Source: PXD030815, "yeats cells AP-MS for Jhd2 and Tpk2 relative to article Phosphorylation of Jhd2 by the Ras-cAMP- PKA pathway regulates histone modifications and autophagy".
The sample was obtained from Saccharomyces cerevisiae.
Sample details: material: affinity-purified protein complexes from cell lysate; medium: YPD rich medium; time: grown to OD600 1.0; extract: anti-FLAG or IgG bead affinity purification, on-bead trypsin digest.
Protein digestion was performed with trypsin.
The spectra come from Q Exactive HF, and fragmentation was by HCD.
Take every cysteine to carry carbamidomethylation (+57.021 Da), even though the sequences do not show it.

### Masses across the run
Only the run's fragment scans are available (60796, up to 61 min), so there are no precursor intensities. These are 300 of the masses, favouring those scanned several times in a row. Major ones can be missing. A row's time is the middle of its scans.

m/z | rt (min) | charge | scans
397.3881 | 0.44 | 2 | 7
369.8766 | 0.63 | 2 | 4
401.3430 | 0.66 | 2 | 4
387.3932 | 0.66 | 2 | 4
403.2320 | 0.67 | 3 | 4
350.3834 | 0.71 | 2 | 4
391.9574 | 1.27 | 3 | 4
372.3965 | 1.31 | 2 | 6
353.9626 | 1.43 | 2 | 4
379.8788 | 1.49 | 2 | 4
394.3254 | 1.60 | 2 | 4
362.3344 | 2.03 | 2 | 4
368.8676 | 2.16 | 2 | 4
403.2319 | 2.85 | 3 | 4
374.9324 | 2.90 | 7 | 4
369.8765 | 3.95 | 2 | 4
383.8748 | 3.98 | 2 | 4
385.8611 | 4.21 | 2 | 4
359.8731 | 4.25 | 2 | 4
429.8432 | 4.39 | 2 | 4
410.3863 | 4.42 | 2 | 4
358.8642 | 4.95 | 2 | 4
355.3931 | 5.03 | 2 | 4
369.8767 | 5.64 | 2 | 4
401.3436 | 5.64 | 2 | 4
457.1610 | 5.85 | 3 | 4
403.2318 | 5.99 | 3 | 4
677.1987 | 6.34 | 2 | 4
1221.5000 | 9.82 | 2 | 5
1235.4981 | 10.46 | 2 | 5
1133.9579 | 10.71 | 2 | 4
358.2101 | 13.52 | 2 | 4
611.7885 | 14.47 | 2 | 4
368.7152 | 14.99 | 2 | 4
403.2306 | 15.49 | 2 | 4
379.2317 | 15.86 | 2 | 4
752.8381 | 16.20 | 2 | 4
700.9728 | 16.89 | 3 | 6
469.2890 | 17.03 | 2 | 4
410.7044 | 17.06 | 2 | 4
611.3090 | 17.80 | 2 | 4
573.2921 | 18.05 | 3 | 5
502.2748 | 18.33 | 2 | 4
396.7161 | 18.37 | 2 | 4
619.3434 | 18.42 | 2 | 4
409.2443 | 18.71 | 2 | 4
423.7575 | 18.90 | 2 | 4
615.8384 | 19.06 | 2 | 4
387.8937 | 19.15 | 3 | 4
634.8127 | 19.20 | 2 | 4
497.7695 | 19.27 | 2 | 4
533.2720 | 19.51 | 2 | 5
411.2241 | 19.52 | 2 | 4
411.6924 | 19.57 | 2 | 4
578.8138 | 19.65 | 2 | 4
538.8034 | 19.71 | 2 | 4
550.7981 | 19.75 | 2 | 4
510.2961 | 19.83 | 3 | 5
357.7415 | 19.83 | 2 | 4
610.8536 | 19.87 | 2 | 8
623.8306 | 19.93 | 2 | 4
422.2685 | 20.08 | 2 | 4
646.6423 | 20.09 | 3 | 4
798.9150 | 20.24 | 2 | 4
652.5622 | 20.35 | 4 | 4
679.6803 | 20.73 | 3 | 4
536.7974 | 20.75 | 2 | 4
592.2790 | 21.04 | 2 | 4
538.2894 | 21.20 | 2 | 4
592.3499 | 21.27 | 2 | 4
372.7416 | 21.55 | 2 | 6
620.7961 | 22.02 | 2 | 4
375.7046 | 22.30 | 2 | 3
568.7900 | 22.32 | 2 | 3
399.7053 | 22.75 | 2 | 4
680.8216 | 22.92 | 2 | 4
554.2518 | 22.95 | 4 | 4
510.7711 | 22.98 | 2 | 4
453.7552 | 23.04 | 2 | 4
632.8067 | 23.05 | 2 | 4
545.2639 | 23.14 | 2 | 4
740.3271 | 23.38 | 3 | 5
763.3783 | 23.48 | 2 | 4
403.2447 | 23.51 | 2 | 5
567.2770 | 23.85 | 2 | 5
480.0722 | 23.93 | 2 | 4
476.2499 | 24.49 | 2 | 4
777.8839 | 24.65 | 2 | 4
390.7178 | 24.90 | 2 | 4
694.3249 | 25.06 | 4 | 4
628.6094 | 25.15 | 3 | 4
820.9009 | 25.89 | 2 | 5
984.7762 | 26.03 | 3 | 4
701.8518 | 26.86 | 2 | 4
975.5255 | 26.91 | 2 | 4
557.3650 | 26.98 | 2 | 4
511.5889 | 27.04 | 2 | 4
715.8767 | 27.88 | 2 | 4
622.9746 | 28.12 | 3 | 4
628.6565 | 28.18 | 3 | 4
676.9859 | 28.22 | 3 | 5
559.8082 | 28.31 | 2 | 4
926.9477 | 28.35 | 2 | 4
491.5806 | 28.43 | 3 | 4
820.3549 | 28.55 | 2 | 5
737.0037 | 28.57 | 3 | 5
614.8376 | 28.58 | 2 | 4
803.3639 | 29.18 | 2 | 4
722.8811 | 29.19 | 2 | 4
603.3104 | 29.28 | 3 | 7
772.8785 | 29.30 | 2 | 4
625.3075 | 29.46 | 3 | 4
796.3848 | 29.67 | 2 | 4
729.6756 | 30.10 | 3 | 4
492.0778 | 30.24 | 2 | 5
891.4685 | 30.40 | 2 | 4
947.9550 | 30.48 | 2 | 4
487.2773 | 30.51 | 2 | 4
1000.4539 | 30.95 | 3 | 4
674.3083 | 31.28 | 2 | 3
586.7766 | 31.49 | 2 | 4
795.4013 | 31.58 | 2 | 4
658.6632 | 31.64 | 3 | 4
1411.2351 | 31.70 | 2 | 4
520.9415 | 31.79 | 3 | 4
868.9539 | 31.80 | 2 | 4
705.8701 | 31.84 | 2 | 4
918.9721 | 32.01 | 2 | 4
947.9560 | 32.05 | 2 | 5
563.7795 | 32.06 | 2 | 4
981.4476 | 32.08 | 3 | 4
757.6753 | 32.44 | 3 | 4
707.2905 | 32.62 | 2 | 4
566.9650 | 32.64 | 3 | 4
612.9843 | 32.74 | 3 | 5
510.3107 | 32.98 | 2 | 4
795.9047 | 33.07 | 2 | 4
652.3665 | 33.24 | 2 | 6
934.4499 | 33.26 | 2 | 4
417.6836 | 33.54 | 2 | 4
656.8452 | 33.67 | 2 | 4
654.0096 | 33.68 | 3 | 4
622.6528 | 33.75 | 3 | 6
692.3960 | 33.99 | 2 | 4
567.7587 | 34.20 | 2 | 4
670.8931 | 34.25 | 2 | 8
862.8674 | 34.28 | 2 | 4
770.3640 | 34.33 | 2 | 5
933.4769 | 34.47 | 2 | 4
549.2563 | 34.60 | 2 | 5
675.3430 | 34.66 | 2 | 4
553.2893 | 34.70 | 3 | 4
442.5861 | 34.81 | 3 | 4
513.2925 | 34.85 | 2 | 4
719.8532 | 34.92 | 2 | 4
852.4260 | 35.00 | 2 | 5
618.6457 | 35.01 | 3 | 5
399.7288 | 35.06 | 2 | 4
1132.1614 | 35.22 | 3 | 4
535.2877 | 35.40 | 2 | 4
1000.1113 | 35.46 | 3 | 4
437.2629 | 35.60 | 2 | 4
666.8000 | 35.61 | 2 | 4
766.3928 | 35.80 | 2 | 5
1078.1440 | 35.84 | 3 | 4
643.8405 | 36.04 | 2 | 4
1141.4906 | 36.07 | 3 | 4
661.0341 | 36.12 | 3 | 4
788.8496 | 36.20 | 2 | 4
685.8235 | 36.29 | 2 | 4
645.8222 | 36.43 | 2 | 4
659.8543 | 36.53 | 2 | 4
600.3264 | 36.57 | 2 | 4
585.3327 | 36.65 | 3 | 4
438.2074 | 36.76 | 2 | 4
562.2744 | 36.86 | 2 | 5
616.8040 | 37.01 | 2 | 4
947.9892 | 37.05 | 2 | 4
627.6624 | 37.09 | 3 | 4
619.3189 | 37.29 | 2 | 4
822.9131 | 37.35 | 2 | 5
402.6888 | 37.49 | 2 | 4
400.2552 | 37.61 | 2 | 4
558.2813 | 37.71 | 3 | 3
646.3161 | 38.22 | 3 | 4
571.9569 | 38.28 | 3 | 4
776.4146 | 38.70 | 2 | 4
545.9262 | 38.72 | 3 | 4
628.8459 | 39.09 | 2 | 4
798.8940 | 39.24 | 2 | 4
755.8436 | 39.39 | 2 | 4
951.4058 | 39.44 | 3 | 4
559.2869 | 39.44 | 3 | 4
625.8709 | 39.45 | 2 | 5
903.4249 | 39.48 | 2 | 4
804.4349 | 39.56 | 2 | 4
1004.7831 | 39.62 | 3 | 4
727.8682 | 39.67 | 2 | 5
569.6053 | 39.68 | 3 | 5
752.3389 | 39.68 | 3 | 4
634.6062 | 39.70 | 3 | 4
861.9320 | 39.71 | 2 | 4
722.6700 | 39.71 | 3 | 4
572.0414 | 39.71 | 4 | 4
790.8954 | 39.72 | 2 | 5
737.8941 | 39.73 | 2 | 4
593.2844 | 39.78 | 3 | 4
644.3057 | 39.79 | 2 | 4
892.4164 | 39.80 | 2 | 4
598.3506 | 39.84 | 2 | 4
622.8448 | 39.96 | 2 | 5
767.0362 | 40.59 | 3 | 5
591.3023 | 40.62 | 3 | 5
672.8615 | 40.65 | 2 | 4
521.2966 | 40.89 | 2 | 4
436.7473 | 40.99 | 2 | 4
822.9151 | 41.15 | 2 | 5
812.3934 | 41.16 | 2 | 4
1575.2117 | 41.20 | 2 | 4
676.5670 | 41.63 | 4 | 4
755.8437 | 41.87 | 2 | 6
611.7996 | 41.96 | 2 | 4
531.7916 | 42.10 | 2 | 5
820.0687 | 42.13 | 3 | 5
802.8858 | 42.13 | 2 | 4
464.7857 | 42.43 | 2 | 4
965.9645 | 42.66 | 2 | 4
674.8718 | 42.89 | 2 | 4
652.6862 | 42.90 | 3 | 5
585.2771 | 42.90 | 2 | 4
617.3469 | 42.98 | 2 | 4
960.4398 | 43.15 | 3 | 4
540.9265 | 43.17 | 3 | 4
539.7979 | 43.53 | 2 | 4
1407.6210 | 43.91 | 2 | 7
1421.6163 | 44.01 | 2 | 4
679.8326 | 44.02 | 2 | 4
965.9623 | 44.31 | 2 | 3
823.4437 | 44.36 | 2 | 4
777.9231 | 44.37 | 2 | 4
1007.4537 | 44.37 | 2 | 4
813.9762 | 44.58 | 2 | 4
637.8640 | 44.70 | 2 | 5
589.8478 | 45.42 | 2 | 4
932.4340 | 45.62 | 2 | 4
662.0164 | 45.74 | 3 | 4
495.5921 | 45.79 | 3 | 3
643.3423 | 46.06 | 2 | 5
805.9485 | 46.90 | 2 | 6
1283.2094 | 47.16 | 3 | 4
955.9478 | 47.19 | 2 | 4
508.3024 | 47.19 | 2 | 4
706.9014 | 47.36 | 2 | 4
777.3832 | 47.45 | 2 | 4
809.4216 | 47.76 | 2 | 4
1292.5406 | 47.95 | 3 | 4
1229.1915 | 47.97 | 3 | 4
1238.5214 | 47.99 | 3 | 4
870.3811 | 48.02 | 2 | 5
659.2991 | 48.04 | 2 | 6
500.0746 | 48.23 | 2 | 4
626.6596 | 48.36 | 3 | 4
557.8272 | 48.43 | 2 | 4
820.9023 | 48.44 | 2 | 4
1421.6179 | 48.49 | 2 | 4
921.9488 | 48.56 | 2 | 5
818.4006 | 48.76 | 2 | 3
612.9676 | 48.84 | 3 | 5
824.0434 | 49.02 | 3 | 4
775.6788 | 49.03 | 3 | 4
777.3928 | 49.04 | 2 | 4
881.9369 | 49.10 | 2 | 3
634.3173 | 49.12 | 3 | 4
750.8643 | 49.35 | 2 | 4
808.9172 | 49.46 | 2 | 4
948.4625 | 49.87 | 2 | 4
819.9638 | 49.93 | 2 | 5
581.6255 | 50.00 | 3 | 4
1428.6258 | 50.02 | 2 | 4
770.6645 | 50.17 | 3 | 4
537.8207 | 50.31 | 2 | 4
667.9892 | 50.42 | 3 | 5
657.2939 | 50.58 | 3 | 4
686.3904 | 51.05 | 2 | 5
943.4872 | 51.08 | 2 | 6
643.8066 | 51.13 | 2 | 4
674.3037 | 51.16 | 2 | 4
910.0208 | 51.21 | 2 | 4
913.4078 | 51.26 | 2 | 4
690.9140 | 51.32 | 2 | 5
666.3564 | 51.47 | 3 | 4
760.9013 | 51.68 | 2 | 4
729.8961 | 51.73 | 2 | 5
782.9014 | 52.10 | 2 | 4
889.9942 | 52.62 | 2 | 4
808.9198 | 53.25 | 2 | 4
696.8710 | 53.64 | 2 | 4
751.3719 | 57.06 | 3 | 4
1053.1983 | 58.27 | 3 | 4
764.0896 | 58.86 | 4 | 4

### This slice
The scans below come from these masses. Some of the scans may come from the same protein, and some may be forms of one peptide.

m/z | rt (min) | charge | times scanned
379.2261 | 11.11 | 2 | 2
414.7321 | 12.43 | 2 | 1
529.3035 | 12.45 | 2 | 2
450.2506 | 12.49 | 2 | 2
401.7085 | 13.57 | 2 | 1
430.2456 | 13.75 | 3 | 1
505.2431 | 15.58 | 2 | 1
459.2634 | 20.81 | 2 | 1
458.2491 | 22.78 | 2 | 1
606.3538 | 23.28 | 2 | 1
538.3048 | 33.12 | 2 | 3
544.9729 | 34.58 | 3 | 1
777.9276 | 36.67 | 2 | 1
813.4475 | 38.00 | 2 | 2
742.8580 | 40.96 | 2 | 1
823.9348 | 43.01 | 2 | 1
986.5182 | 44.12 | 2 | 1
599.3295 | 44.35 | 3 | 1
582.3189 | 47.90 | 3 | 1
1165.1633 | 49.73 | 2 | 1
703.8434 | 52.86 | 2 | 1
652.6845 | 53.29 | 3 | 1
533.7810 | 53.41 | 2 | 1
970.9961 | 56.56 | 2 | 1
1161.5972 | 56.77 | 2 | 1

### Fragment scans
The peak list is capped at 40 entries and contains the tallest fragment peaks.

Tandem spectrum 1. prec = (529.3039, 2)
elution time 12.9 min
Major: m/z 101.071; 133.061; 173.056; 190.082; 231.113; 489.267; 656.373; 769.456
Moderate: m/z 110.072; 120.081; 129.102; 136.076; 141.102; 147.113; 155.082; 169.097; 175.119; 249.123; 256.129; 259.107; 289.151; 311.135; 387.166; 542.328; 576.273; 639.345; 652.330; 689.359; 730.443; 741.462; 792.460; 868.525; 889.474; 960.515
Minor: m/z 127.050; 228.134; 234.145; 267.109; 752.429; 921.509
Ions assigned: {"133.06": "y1", "190.08": "y2", "289.15": "y3", "542.33": "b6", "656.37": "b7", "769.46": "b8", "868.53": "b9", "173.06": "y2-NH3", "639.35": "b7-NH3", "752.43": "b8-NH3", "741.46": "a8", "228.13": "internal-NI"}
First choice: KLATGANIVGN (99%)

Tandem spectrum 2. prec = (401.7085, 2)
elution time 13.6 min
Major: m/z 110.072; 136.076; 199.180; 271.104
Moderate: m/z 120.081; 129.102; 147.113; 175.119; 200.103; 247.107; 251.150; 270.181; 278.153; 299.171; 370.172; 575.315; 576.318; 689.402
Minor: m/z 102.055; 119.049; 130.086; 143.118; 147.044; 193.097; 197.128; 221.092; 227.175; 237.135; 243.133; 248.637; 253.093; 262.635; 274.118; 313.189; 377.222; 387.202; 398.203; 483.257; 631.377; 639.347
Ions assigned: {"271.10": "y2", "370.17": "y3", "483.26": "y4", "639.35": "y6", "221.09": "b2", "253.09": "y2-H2O", "193.10": "a2", "237.14": "internal-VH", "270.18": "internal-GVI", "110.07": "imm H", "136.08": "imm Y"}
First choice: YGVIVHD (98%)

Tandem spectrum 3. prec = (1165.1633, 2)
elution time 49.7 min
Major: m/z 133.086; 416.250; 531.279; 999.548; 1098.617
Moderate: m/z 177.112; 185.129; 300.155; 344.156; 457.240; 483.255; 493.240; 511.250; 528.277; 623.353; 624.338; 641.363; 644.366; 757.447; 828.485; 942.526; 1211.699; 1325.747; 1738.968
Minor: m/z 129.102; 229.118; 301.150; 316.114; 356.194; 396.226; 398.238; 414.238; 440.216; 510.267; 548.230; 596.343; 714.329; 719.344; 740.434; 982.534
Ions assigned: {"185.13": "b2", "414.24": "b5", "528.28": "b6", "641.36": "b7", "740.43": "b8", "982.53": "b11", "129.10": "y1-H2O", "396.23": "b5-H2O", "510.27": "b6-H2O", "511.25": "b6-NH3", "623.35": "b7-H2O", "624.34": "b7-NH3", "301.15": "internal-ATGA", "344.16": "internal-TGAN", "356.19": "internal-GANI", "398.24": "internal-ANIV", "416.25": "internal-KISS"}
First choice: LATGANIVGNALIDPTAKISSTAK isolated at M+3 (90%)

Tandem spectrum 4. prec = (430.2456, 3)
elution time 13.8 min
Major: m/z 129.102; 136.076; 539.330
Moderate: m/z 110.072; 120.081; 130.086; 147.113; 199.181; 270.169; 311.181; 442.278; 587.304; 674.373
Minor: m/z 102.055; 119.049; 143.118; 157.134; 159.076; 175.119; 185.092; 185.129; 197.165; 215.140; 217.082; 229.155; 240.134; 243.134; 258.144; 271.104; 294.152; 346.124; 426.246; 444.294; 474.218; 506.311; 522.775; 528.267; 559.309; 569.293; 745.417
Ions assigned: {"147.11": "y1", "674.37": "y6", "129.10": "y1-H2O", "130.09": "y1-NH3", "258.14": "y2-H2O", "559.31": "y5-H2O", "522.78": "y9-H2O 2+", "199.18": "a2", "102.06": "imm E"}
First choice: LIEMKPTSIEK (60%)

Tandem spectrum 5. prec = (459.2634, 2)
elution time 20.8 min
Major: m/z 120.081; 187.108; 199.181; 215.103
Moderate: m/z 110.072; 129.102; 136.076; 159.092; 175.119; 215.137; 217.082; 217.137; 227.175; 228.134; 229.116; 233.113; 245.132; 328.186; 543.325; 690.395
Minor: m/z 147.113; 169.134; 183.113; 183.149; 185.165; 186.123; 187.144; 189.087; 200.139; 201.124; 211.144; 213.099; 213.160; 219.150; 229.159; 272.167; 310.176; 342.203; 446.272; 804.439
Ions assigned: {"175.12": "y1", "446.27": "y4", "543.33": "y5", "272.17": "y5 2+", "690.40": "y6", "804.44": "y7", "228.13": "b2", "200.14": "a2", "120.08": "imm F"}
First choice: INFPTVAR (99%)

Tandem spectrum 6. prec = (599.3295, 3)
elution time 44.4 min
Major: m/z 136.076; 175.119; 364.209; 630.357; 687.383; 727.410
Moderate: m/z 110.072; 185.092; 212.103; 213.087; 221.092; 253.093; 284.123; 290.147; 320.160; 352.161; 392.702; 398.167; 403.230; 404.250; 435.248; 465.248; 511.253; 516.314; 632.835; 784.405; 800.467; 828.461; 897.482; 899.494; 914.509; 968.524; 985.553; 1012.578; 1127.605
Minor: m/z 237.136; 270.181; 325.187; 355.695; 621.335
Ions assigned: {"175.12": "y1", "290.15": "y2", "403.23": "y3", "516.31": "y4", "630.36": "y5", "727.41": "y6", "364.21": "y6 2+", "828.46": "y7", "899.49": "y8", "1012.58": "y9", "1127.61": "y10", "632.84": "y11 2+", "221.09": "b2", "320.16": "b3", "784.41": "b7", "392.70": "b7 2+", "897.48": "b8", "968.52": "b9", "355.70": "y6-NH3 2+", "212.10": "internal-PN", "237.14": "internal-VH", "253.09": "internal-HD", "270.18": "internal-GVI", "325.19": "internal-PNL", "352.16": "internal-VHD", "465.25": "internal-IVHD", "110.07": "imm H", "136.08": "imm Y"}
First choice: YGVIVHDIATPNLIDR (99%)

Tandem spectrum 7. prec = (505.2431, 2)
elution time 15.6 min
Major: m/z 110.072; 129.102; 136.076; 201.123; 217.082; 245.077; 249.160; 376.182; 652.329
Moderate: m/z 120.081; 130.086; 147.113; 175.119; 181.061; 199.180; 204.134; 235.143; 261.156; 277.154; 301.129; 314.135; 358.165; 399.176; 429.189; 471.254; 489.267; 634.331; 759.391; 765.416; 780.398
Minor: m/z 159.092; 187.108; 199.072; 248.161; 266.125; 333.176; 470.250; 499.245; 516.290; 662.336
Ions assigned: {"147.11": "y1", "204.13": "y2", "261.16": "y3", "376.18": "y4", "489.27": "y5", "652.33": "y6", "765.42": "y7", "245.08": "b2", "129.10": "y1-H2O", "130.09": "y1-NH3", "187.11": "y2-NH3", "217.08": "a2", "249.16": "internal-IY-CO", "277.15": "internal-IY", "136.08": "imm Y"}
First choice: DEIYIN(deam)GGK (99%)

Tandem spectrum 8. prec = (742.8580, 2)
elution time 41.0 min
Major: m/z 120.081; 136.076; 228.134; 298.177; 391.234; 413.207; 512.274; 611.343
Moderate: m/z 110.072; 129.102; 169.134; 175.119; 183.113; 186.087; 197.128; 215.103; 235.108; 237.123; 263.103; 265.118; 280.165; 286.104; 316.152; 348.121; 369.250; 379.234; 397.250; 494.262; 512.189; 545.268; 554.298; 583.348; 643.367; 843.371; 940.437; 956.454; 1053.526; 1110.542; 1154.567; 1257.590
Ions assigned: {"391.23": "y3", "554.30": "y4", "843.37": "y6", "956.45": "y7", "1257.59": "y10", "228.13": "b2", "129.10": "y1-H2O", "120.08": "imm F", "136.08": "imm Y"}
First choice: LNSDVICEYPFK (90%)

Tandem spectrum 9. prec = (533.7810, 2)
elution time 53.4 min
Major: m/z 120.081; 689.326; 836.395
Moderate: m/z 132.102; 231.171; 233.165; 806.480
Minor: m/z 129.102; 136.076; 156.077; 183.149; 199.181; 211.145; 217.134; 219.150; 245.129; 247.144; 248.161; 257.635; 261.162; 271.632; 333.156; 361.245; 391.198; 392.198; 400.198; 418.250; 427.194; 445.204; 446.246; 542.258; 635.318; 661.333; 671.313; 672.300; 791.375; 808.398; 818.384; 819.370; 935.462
Ions assigned: {"132.10": "y1", "231.17": "y2", "445.20": "b4", "542.26": "b5", "271.63": "b5 2+", "689.33": "b6", "836.40": "b7", "935.46": "b8", "427.19": "b4-H2O", "671.31": "b6-H2O", "672.30": "b6-NH3", "818.38": "b7-H2O", "819.37": "b7-NH3", "661.33": "a6", "808.40": "a7", "217.13": "internal-PF-CO", "219.15": "internal-FV-CO", "245.13": "internal-PF", "247.14": "internal-FV", "392.20": "internal-PFF", "120.08": "imm F"}
First choice: KDNSPFFVL (99%)

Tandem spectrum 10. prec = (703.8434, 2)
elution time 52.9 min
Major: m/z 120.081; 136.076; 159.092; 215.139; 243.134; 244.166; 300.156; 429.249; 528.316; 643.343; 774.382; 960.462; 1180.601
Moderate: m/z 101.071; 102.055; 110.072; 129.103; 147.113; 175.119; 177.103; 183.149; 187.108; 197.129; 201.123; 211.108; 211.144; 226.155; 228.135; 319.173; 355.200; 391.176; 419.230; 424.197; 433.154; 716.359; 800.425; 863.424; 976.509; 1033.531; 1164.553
Ions assigned: {"147.11": "y1", "244.17": "y2", "429.25": "y4", "528.32": "y5", "643.34": "y6", "774.38": "y7", "960.46": "y8", "1164.55": "y10", "243.13": "b2", "300.16": "b3", "129.10": "y1-H2O", "226.16": "y2-H2O", "355.20": "y3-NH3", "215.14": "a2", "391.18": "internal-GFW", "433.15": "internal-WMD", "101.07": "imm Q", "102.06": "imm E", "120.08": "imm F", "159.09": "imm W"}
First choice: LEGFWMDVGQPK (99%)

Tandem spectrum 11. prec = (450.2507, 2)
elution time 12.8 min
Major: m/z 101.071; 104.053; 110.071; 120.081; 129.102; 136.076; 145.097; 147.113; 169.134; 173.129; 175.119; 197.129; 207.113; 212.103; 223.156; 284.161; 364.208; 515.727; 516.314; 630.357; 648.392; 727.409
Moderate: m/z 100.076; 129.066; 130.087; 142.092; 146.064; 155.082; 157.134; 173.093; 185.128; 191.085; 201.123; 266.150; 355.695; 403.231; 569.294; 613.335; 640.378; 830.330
Relative to scan 6, this peptide measures about 896.48 Da lighter. Recurring here: scan 6's y1, y3, y4, y5, y6 and y6 2+.
Ions assigned: {"175.12": "y1", "403.23": "y3", "516.31": "y4", "630.36": "y5", "727.41": "y6", "364.21": "y6 2+", "173.09": "b2", "613.34": "y5-NH3", "355.70": "y6-NH3 2+", "155.08": "b2-H2O", "145.10": "a2"}
First choice: ATPNLIDR (99%)

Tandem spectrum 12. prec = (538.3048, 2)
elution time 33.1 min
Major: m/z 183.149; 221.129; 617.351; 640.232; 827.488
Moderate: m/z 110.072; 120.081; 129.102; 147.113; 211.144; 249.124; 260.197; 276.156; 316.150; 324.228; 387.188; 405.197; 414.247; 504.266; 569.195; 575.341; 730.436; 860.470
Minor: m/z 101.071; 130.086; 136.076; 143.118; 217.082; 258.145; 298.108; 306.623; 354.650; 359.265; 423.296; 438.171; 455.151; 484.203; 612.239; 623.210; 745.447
Ions assigned: {"147.11": "y1", "276.16": "y2", "405.20": "y3", "504.27": "y4", "617.35": "y5", "730.44": "y6", "827.49": "y7", "414.25": "y7 2+", "249.12": "b2", "129.10": "y1-H2O", "130.09": "y1-NH3", "258.15": "y2-H2O", "387.19": "y3-H2O", "221.13": "a2", "183.15": "internal-PI-CO", "211.14": "internal-PI", "324.23": "internal-PIL", "423.30": "internal-PILV", "120.08": "imm F"}
First choice: TFPILVEEK (99%)

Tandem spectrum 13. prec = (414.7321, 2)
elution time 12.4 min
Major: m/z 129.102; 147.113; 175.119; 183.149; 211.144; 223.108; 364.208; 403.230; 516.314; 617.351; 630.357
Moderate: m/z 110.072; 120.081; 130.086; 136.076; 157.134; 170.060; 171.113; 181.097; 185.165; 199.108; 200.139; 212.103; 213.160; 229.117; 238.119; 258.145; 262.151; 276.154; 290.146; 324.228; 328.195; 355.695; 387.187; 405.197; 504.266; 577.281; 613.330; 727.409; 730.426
Against scan 11, this peptide measures about 71.04 Da lighter. The peaks in common include scan 11's y1, y3, y4, y5, y6 and y6 2+.
Ions assigned: {"175.12": "y1", "290.15": "y2", "403.23": "y3", "516.31": "y4", "630.36": "y5", "727.41": "y6", "364.21": "y6 2+", "199.11": "b2", "613.33": "y5-NH3", "355.70": "y6-NH3 2+", "181.10": "b2-H2O", "171.11": "a2"}
First choice: TPNLIDR (99%)

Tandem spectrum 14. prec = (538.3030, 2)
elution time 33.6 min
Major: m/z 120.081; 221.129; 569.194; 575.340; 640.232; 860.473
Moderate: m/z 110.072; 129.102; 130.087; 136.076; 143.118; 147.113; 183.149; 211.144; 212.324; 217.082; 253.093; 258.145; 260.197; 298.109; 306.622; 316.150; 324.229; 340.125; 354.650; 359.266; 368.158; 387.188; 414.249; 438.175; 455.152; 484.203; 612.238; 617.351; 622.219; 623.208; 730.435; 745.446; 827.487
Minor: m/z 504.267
Same precursor as scan 12 and at about the same time. The peaks in common include scan 12's y1, y4, y5, y6, y7 and y7 2+.
Ions assigned: {"147.11": "y1", "504.27": "y4", "617.35": "y5", "730.44": "y6", "827.49": "y7", "414.25": "y7 2+", "129.10": "y1-H2O", "130.09": "y1-NH3", "258.15": "y2-H2O", "387.19": "y3-H2O", "221.13": "a2", "324.23": "internal-PIL", "120.08": "imm F"}
First choice: TFPILVEEK (99%)

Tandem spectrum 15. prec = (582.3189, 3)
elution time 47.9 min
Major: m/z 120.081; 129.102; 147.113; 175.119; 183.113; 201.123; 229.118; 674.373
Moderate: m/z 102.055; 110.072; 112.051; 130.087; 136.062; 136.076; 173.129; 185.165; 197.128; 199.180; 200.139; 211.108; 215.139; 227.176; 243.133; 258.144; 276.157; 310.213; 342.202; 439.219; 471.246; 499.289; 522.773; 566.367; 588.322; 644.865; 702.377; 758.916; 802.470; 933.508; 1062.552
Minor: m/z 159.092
Ions assigned: {"147.11": "y1", "276.16": "y2", "674.37": "y6", "802.47": "y7", "933.51": "y8", "1062.55": "y9", "588.32": "y10 2+", "644.87": "y11 2+", "702.38": "y12 2+", "758.92": "y13 2+", "229.12": "b2", "342.20": "b3", "129.10": "y1-H2O", "130.09": "y1-NH3", "258.14": "y2-H2O", "522.77": "y9-H2O 2+", "211.11": "b2-H2O", "439.22": "b4-H2O", "102.06": "a1", "201.12": "a2", "199.18": "internal-LI-CO", "215.14": "internal-IE-CO", "227.18": "internal-LI", "243.13": "internal-IE", "471.25": "internal-DLIE"}
First choice: EVIDLIEMKPTSIEK (99%)

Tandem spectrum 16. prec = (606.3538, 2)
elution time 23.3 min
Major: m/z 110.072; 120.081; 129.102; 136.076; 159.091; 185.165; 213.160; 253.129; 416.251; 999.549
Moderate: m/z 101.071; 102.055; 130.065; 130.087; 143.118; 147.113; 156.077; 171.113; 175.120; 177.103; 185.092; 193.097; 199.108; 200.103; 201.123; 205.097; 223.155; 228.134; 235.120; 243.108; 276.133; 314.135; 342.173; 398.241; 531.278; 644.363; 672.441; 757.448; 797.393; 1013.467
Ions assigned: {"147.11": "y1", "416.25": "y4", "531.28": "y5", "644.36": "y6", "757.45": "y7", "999.55": "y10", "213.16": "b2", "129.10": "y1-H2O", "130.09": "y1-NH3", "201.12": "y2-NH3", "398.24": "y4-H2O", "185.17": "a2", "243.11": "internal-GNA", "314.14": "internal-DPT"}
First choice: IVGNALIDPTAK (99%)

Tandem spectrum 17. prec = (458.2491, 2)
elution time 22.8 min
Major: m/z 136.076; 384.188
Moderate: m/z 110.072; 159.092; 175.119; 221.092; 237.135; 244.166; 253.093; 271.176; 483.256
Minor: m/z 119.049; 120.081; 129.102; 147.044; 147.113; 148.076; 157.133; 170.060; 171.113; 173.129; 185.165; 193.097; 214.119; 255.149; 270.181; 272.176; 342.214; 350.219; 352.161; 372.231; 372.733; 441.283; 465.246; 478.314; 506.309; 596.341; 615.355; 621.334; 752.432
Against scan 2, the neutral mass is about 113.08 Da heavier. Recurring here: scan 2's b2. Shifted by that mass: scan 2's y2 to 384.19 (y3 here), y3 to 483.26 (y4 here), y4 to 596.34 (y5 here), y6 to 752.43 (y7 here).
Ions assigned: {"384.19": "y3", "483.26": "y4", "596.34": "y5", "752.43": "y7", "221.09": "b2", "465.25": "y4-H2O", "193.10": "a2", "237.14": "internal-VH", "253.09": "internal-HD", "270.18": "internal-GVI", "350.22": "internal-IVH", "352.16": "internal-VHD", "110.07": "imm H", "136.08": "imm Y"}
First choice: YGVIVHDI (99%)

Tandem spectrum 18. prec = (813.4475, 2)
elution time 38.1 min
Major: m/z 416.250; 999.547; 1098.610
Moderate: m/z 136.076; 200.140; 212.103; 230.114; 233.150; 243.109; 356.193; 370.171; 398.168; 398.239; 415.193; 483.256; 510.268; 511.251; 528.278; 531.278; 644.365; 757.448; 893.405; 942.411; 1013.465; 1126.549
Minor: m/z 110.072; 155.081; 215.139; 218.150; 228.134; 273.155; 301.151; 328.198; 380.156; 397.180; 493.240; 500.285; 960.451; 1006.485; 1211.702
Compared with scan 16, the neutral mass is about 414.19 Da heavier. Recurring here: that scan's y4, y5, y6, y7 and y10.
Ions assigned: {"218.15": "y2", "416.25": "y4", "531.28": "y5", "644.37": "y6", "757.45": "y7", "999.55": "y10", "1098.61": "y11", "1211.70": "y12", "230.11": "b3", "301.15": "b4", "415.19": "b5", "528.28": "b6", "200.14": "y2-H2O", "398.24": "y4-H2O", "155.08": "b2-H2O", "212.10": "b3-H2O", "397.18": "b5-H2O", "398.17": "b5-NH3", "510.27": "b6-H2O", "511.25": "b6-NH3", "273.16": "a4", "500.29": "a6", "228.13": "internal-NI", "243.11": "internal-GAN", "356.19": "internal-GANI"}
First choice: ATGANIVGNALIDPTAK (99%)

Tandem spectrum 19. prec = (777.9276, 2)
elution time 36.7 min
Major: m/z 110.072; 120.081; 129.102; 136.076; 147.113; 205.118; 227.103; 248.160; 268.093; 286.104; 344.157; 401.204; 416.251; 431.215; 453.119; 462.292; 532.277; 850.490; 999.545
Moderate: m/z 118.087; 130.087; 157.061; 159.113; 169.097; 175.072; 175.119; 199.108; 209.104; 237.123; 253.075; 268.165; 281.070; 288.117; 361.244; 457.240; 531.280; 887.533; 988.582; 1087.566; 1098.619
Against scan 18, the neutral mass is about 71.04 Da lighter. The peaks in common include scan 18's y4, y5, y10 and y11. Moved by the same mass: that scan's b5 to 344.16 (b4 here), b6 to 457.24 (b5 here), y2 to 147.11 (y1 here).
Ions assigned: {"147.11": "y1", "416.25": "y4", "531.28": "y5", "999.55": "y10", "1098.62": "y11", "344.16": "b4", "457.24": "b5", "129.10": "y1-H2O", "130.09": "y1-NH3"}
First choice: TGANIVGNALIDPTAK (90%)

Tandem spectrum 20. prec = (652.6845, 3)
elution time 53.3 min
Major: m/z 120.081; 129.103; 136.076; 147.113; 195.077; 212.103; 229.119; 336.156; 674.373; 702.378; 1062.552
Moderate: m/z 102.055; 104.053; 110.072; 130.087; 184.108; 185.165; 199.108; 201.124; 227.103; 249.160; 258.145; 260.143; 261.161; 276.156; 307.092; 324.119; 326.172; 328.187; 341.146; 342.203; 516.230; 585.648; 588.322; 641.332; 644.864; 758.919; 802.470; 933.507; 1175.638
Against scan 15, the neutral mass is about 211.10 Da heavier. The peaks in common include that scan's y6, y7, y8, y9, y10 2+, y11 2+, y12 2+ and y13 2+.
Ions assigned: {"147.11": "y1", "276.16": "y2", "674.37": "y6", "802.47": "y7", "933.51": "y8", "1062.55": "y9", "1175.64": "y10", "588.32": "y10 2+", "644.86": "y11 2+", "702.38": "y12 2+", "758.92": "y13 2+", "212.10": "b2", "341.15": "b3", "129.10": "y1-H2O", "130.09": "y1-NH3", "258.15": "y2-H2O", "195.08": "b2-NH3", "324.12": "b3-NH3", "184.11": "a2", "199.11": "internal-PT", "201.12": "internal-SI", "227.10": "internal-PE", "229.12": "internal-EV", "260.14": "internal-MK", "326.17": "internal-PEV", "328.19": "internal-VID", "342.20": "internal-EVI", "102.06": "imm E", "104.05": "imm M"}
First choice: NPEVIDLIEMKPTSIEK (99%)

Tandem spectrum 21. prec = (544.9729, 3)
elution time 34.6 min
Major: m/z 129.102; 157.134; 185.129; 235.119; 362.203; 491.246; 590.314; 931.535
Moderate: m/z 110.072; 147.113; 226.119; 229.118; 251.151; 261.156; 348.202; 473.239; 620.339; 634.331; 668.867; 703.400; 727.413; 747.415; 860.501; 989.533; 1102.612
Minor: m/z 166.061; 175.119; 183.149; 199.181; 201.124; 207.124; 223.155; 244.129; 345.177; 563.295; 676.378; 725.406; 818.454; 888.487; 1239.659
Ions assigned: {"175.12": "y1", "727.41": "y6", "888.49": "b9-H2O", "129.10": "a2", "110.07": "imm H"}
First choice: GVIVHDIATPNLIDR (40%) / KHIHPMSVIASEGVK (20%)
More than one peptide fits the precursor and some of the fragments.

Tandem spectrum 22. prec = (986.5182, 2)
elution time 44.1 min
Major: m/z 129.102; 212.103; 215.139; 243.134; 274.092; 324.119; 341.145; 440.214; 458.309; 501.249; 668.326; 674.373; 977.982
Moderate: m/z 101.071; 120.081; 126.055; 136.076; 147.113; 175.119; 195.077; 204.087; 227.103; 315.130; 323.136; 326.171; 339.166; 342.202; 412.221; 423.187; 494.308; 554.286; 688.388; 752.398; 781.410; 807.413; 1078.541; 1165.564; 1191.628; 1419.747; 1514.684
Compared with scan 20, the neutral mass is about 15.99 Da heavier. The peaks in common include that scan's b2, b3, y1 and y6. Shifted by that mass: that scan's y9 to 1078.54, y10 to 1191.63.
Ions assigned: {"147.11": "y1", "674.37": "y6", "1078.54": "y9", "1191.63": "y10", "1419.75": "y12", "212.10": "b2", "341.15": "b3", "440.21": "b4", "668.33": "b6", "781.41": "b7", "129.10": "y1-H2O", "195.08": "b2-NH3", "323.14": "b3-H2O", "324.12": "b3-NH3", "423.19": "b4-NH3", "412.22": "a4", "215.14": "internal-IE-CO", "227.10": "internal-PE", "243.13": "internal-IE", "326.17": "internal-PEV", "342.20": "internal-EVI", "554.29": "internal-PEVID"}
First choice: NPEVIDLIEM(ox)KPTSIEK (99%)

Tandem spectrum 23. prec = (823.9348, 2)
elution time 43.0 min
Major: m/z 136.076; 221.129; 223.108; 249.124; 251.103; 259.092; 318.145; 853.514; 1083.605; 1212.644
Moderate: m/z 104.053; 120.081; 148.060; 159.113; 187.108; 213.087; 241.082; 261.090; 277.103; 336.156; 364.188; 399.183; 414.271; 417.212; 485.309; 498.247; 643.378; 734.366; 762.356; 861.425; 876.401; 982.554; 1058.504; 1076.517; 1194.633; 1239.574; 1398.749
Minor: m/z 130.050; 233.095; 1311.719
Ions assigned: {"414.27": "y4", "485.31": "y5", "643.38": "y7", "853.51": "y9", "982.55": "y10", "1083.61": "y11", "1212.64": "y12", "1311.72": "y13", "1398.75": "y14", "249.12": "b2", "336.16": "b3", "1194.63": "y12-H2O", "318.15": "b3-H2O", "417.21": "b4-H2O", "221.13": "a2", "159.11": "internal-SV-CO", "187.11": "internal-SV", "120.08": "imm F"}
First choice: TFSVETEPLGTAGPLK (99%)

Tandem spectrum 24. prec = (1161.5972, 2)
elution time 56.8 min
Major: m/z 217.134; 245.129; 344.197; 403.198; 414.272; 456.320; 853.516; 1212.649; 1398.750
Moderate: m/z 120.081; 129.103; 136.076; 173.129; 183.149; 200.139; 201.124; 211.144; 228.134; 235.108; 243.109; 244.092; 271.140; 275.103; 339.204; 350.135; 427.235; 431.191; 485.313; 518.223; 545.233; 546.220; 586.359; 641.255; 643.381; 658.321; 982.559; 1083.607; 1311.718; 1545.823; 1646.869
Against scan 23, this peptide measures about 675.32 Da heavier. Recurring here: scan 23's y5, y7, y9, y10, y11, y12, y13 and y14.
Ions assigned: {"414.27": "y4", "485.31": "y5", "586.36": "y6", "643.38": "y7", "853.52": "y9", "982.56": "y10", "1083.61": "y11", "1212.65": "y12", "1311.72": "y13", "1398.75": "y14", "1545.82": "y15", "1646.87": "y16", "350.14": "b3", "129.10": "y1-H2O", "275.10": "b2-H2O", "431.19": "b4-H2O", "545.23": "b5-H2O", "546.22": "b5-NH3", "658.32": "b6-H2O", "183.15": "internal-PL-CO", "200.14": "internal-NI-CO", "211.14": "internal-PL", "228.13": "internal-NI", "235.11": "internal-FS", "271.14": "internal-GVN", "339.20": "internal-AGPL", "120.08": "imm F", "136.08": "imm Y"}
First choice: EYGVNITFSVETEPLGTAGPLK (99%)

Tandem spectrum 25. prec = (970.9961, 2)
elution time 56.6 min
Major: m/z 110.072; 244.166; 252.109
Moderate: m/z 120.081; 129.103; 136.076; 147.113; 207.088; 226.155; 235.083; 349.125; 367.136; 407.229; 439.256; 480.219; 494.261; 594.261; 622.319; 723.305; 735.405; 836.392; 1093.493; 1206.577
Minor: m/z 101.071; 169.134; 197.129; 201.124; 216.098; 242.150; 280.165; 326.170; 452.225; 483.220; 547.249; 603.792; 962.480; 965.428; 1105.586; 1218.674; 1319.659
Ions assigned: {"147.11": "y1", "244.17": "y2", "407.23": "y3", "494.26": "y4", "622.32": "y5", "735.41": "y6", "1105.59": "y9", "1218.67": "y10", "252.11": "b2", "367.14": "b3", "480.22": "b4", "594.26": "b5", "723.31": "b6", "836.39": "b7", "965.43": "b8", "483.22": "b8 2+", "1093.49": "b9", "547.25": "b9 2+", "1206.58": "b10", "603.79": "b10 2+", "1319.66": "b11", "129.10": "y1-H2O", "226.16": "y2-H2O", "235.08": "b2-NH3", "349.13": "b3-H2O", "452.23": "a4", "962.48": "prec-NH3 2+", "216.10": "internal-QS", "242.15": "internal-QL", "101.07": "imm Q", "110.07": "imm H", "136.08": "imm Y"}
First choice: HNDLNELEQLLQSYPK (90%)

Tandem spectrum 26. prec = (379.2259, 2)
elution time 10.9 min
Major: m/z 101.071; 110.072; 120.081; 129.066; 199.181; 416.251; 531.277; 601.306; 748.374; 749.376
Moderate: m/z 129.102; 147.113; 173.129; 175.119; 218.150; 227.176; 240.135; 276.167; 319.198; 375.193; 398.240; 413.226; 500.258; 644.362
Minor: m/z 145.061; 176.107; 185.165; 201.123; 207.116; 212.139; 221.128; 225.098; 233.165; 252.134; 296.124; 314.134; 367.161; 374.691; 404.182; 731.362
Compared with scan 16, the neutral mass is about 454.26 Da lighter. Shared peaks include scan 16's y1, y4, y5 and y6.
Ions assigned: {"147.11": "y1", "218.15": "y2", "319.20": "y3", "416.25": "y4", "531.28": "y5", "644.36": "y6", "227.18": "b2", "129.10": "y1-H2O", "201.12": "y2-NH3", "398.24": "y4-H2O", "199.18": "a2", "296.12": "internal-DPT-H2O", "314.13": "internal-DPT"}
First choice: LIDPTAK (99%)

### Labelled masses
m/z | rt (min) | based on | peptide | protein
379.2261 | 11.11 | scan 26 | LIDPTAK | PSA1
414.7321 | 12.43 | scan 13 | TPNLIDR | PSA1
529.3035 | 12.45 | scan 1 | KLATGANIVGN | PSA1
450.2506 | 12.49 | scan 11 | ATPNLIDR | PSA1
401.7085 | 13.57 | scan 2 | YGVIVHD | PSA1
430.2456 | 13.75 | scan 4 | LIEMKPTSIEK (uncertain) | PSA1, if the peptide is right
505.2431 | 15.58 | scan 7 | DEIYIN(deam)GGK | PSA1
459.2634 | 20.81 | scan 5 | INFPTVAR | HEM1
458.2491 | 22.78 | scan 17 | YGVIVHDI | PSA1
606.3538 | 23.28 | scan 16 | IVGNALIDPTAK | PSA1
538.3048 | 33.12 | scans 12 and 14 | TFPILVEEK | PSA1
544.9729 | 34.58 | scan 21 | GVIVHDIATPNLIDR (only a guess) | PSA1, if the peptide is right
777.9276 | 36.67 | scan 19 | TGANIVGNALIDPTAK | PSA1
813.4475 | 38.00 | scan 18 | ATGANIVGNALIDPTAK | PSA1
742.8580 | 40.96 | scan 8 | LNSDVICEYPFK | PSA1
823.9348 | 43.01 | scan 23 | TFSVETEPLGTAGPLK | PSA1
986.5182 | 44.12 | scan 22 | NPEVIDLIEM(ox)KPTSIEK | PSA1
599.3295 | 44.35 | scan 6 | YGVIVHDIATPNLIDR | PSA1
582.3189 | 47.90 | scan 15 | EVIDLIEMKPTSIEK | PSA1
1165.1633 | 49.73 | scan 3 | LATGANIVGNALIDPTAKISSTAK isolated at M+3 | PSA1
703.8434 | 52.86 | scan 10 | LEGFWMDVGQPK | PSA1
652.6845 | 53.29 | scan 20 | NPEVIDLIEMKPTSIEK | PSA1
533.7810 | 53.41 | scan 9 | KDNSPFFVL | PSA1
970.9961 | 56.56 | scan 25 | HNDLNELEQLLQSYPK | HEM1
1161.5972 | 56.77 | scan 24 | EYGVNITFSVETEPLGTAGPLK | PSA1

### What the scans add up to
- Scans 1, 2, 3, 6, 7, 8, 9, 10, 11, 12, 13, 14, 15, 16, 17, 18, 19, 20, 22, 23, 24 and 26: 20 peptides of Mannose-1-phosphate guanyltransferase (PSA1, P41940). These scans cover residues 70-91, 99-118, 144-159, 180-196, 198-206, 213-224, 244-268 and 335-343 of its 361 residues. Scans 4 and 21 may belong here too.
- Scans 5 and 25: 2 peptides of 5-aminolevulinate synthase, mitochondrial (HEM1, P09950). These scans cover residues 228-243 and 448-455 of its 548 residues.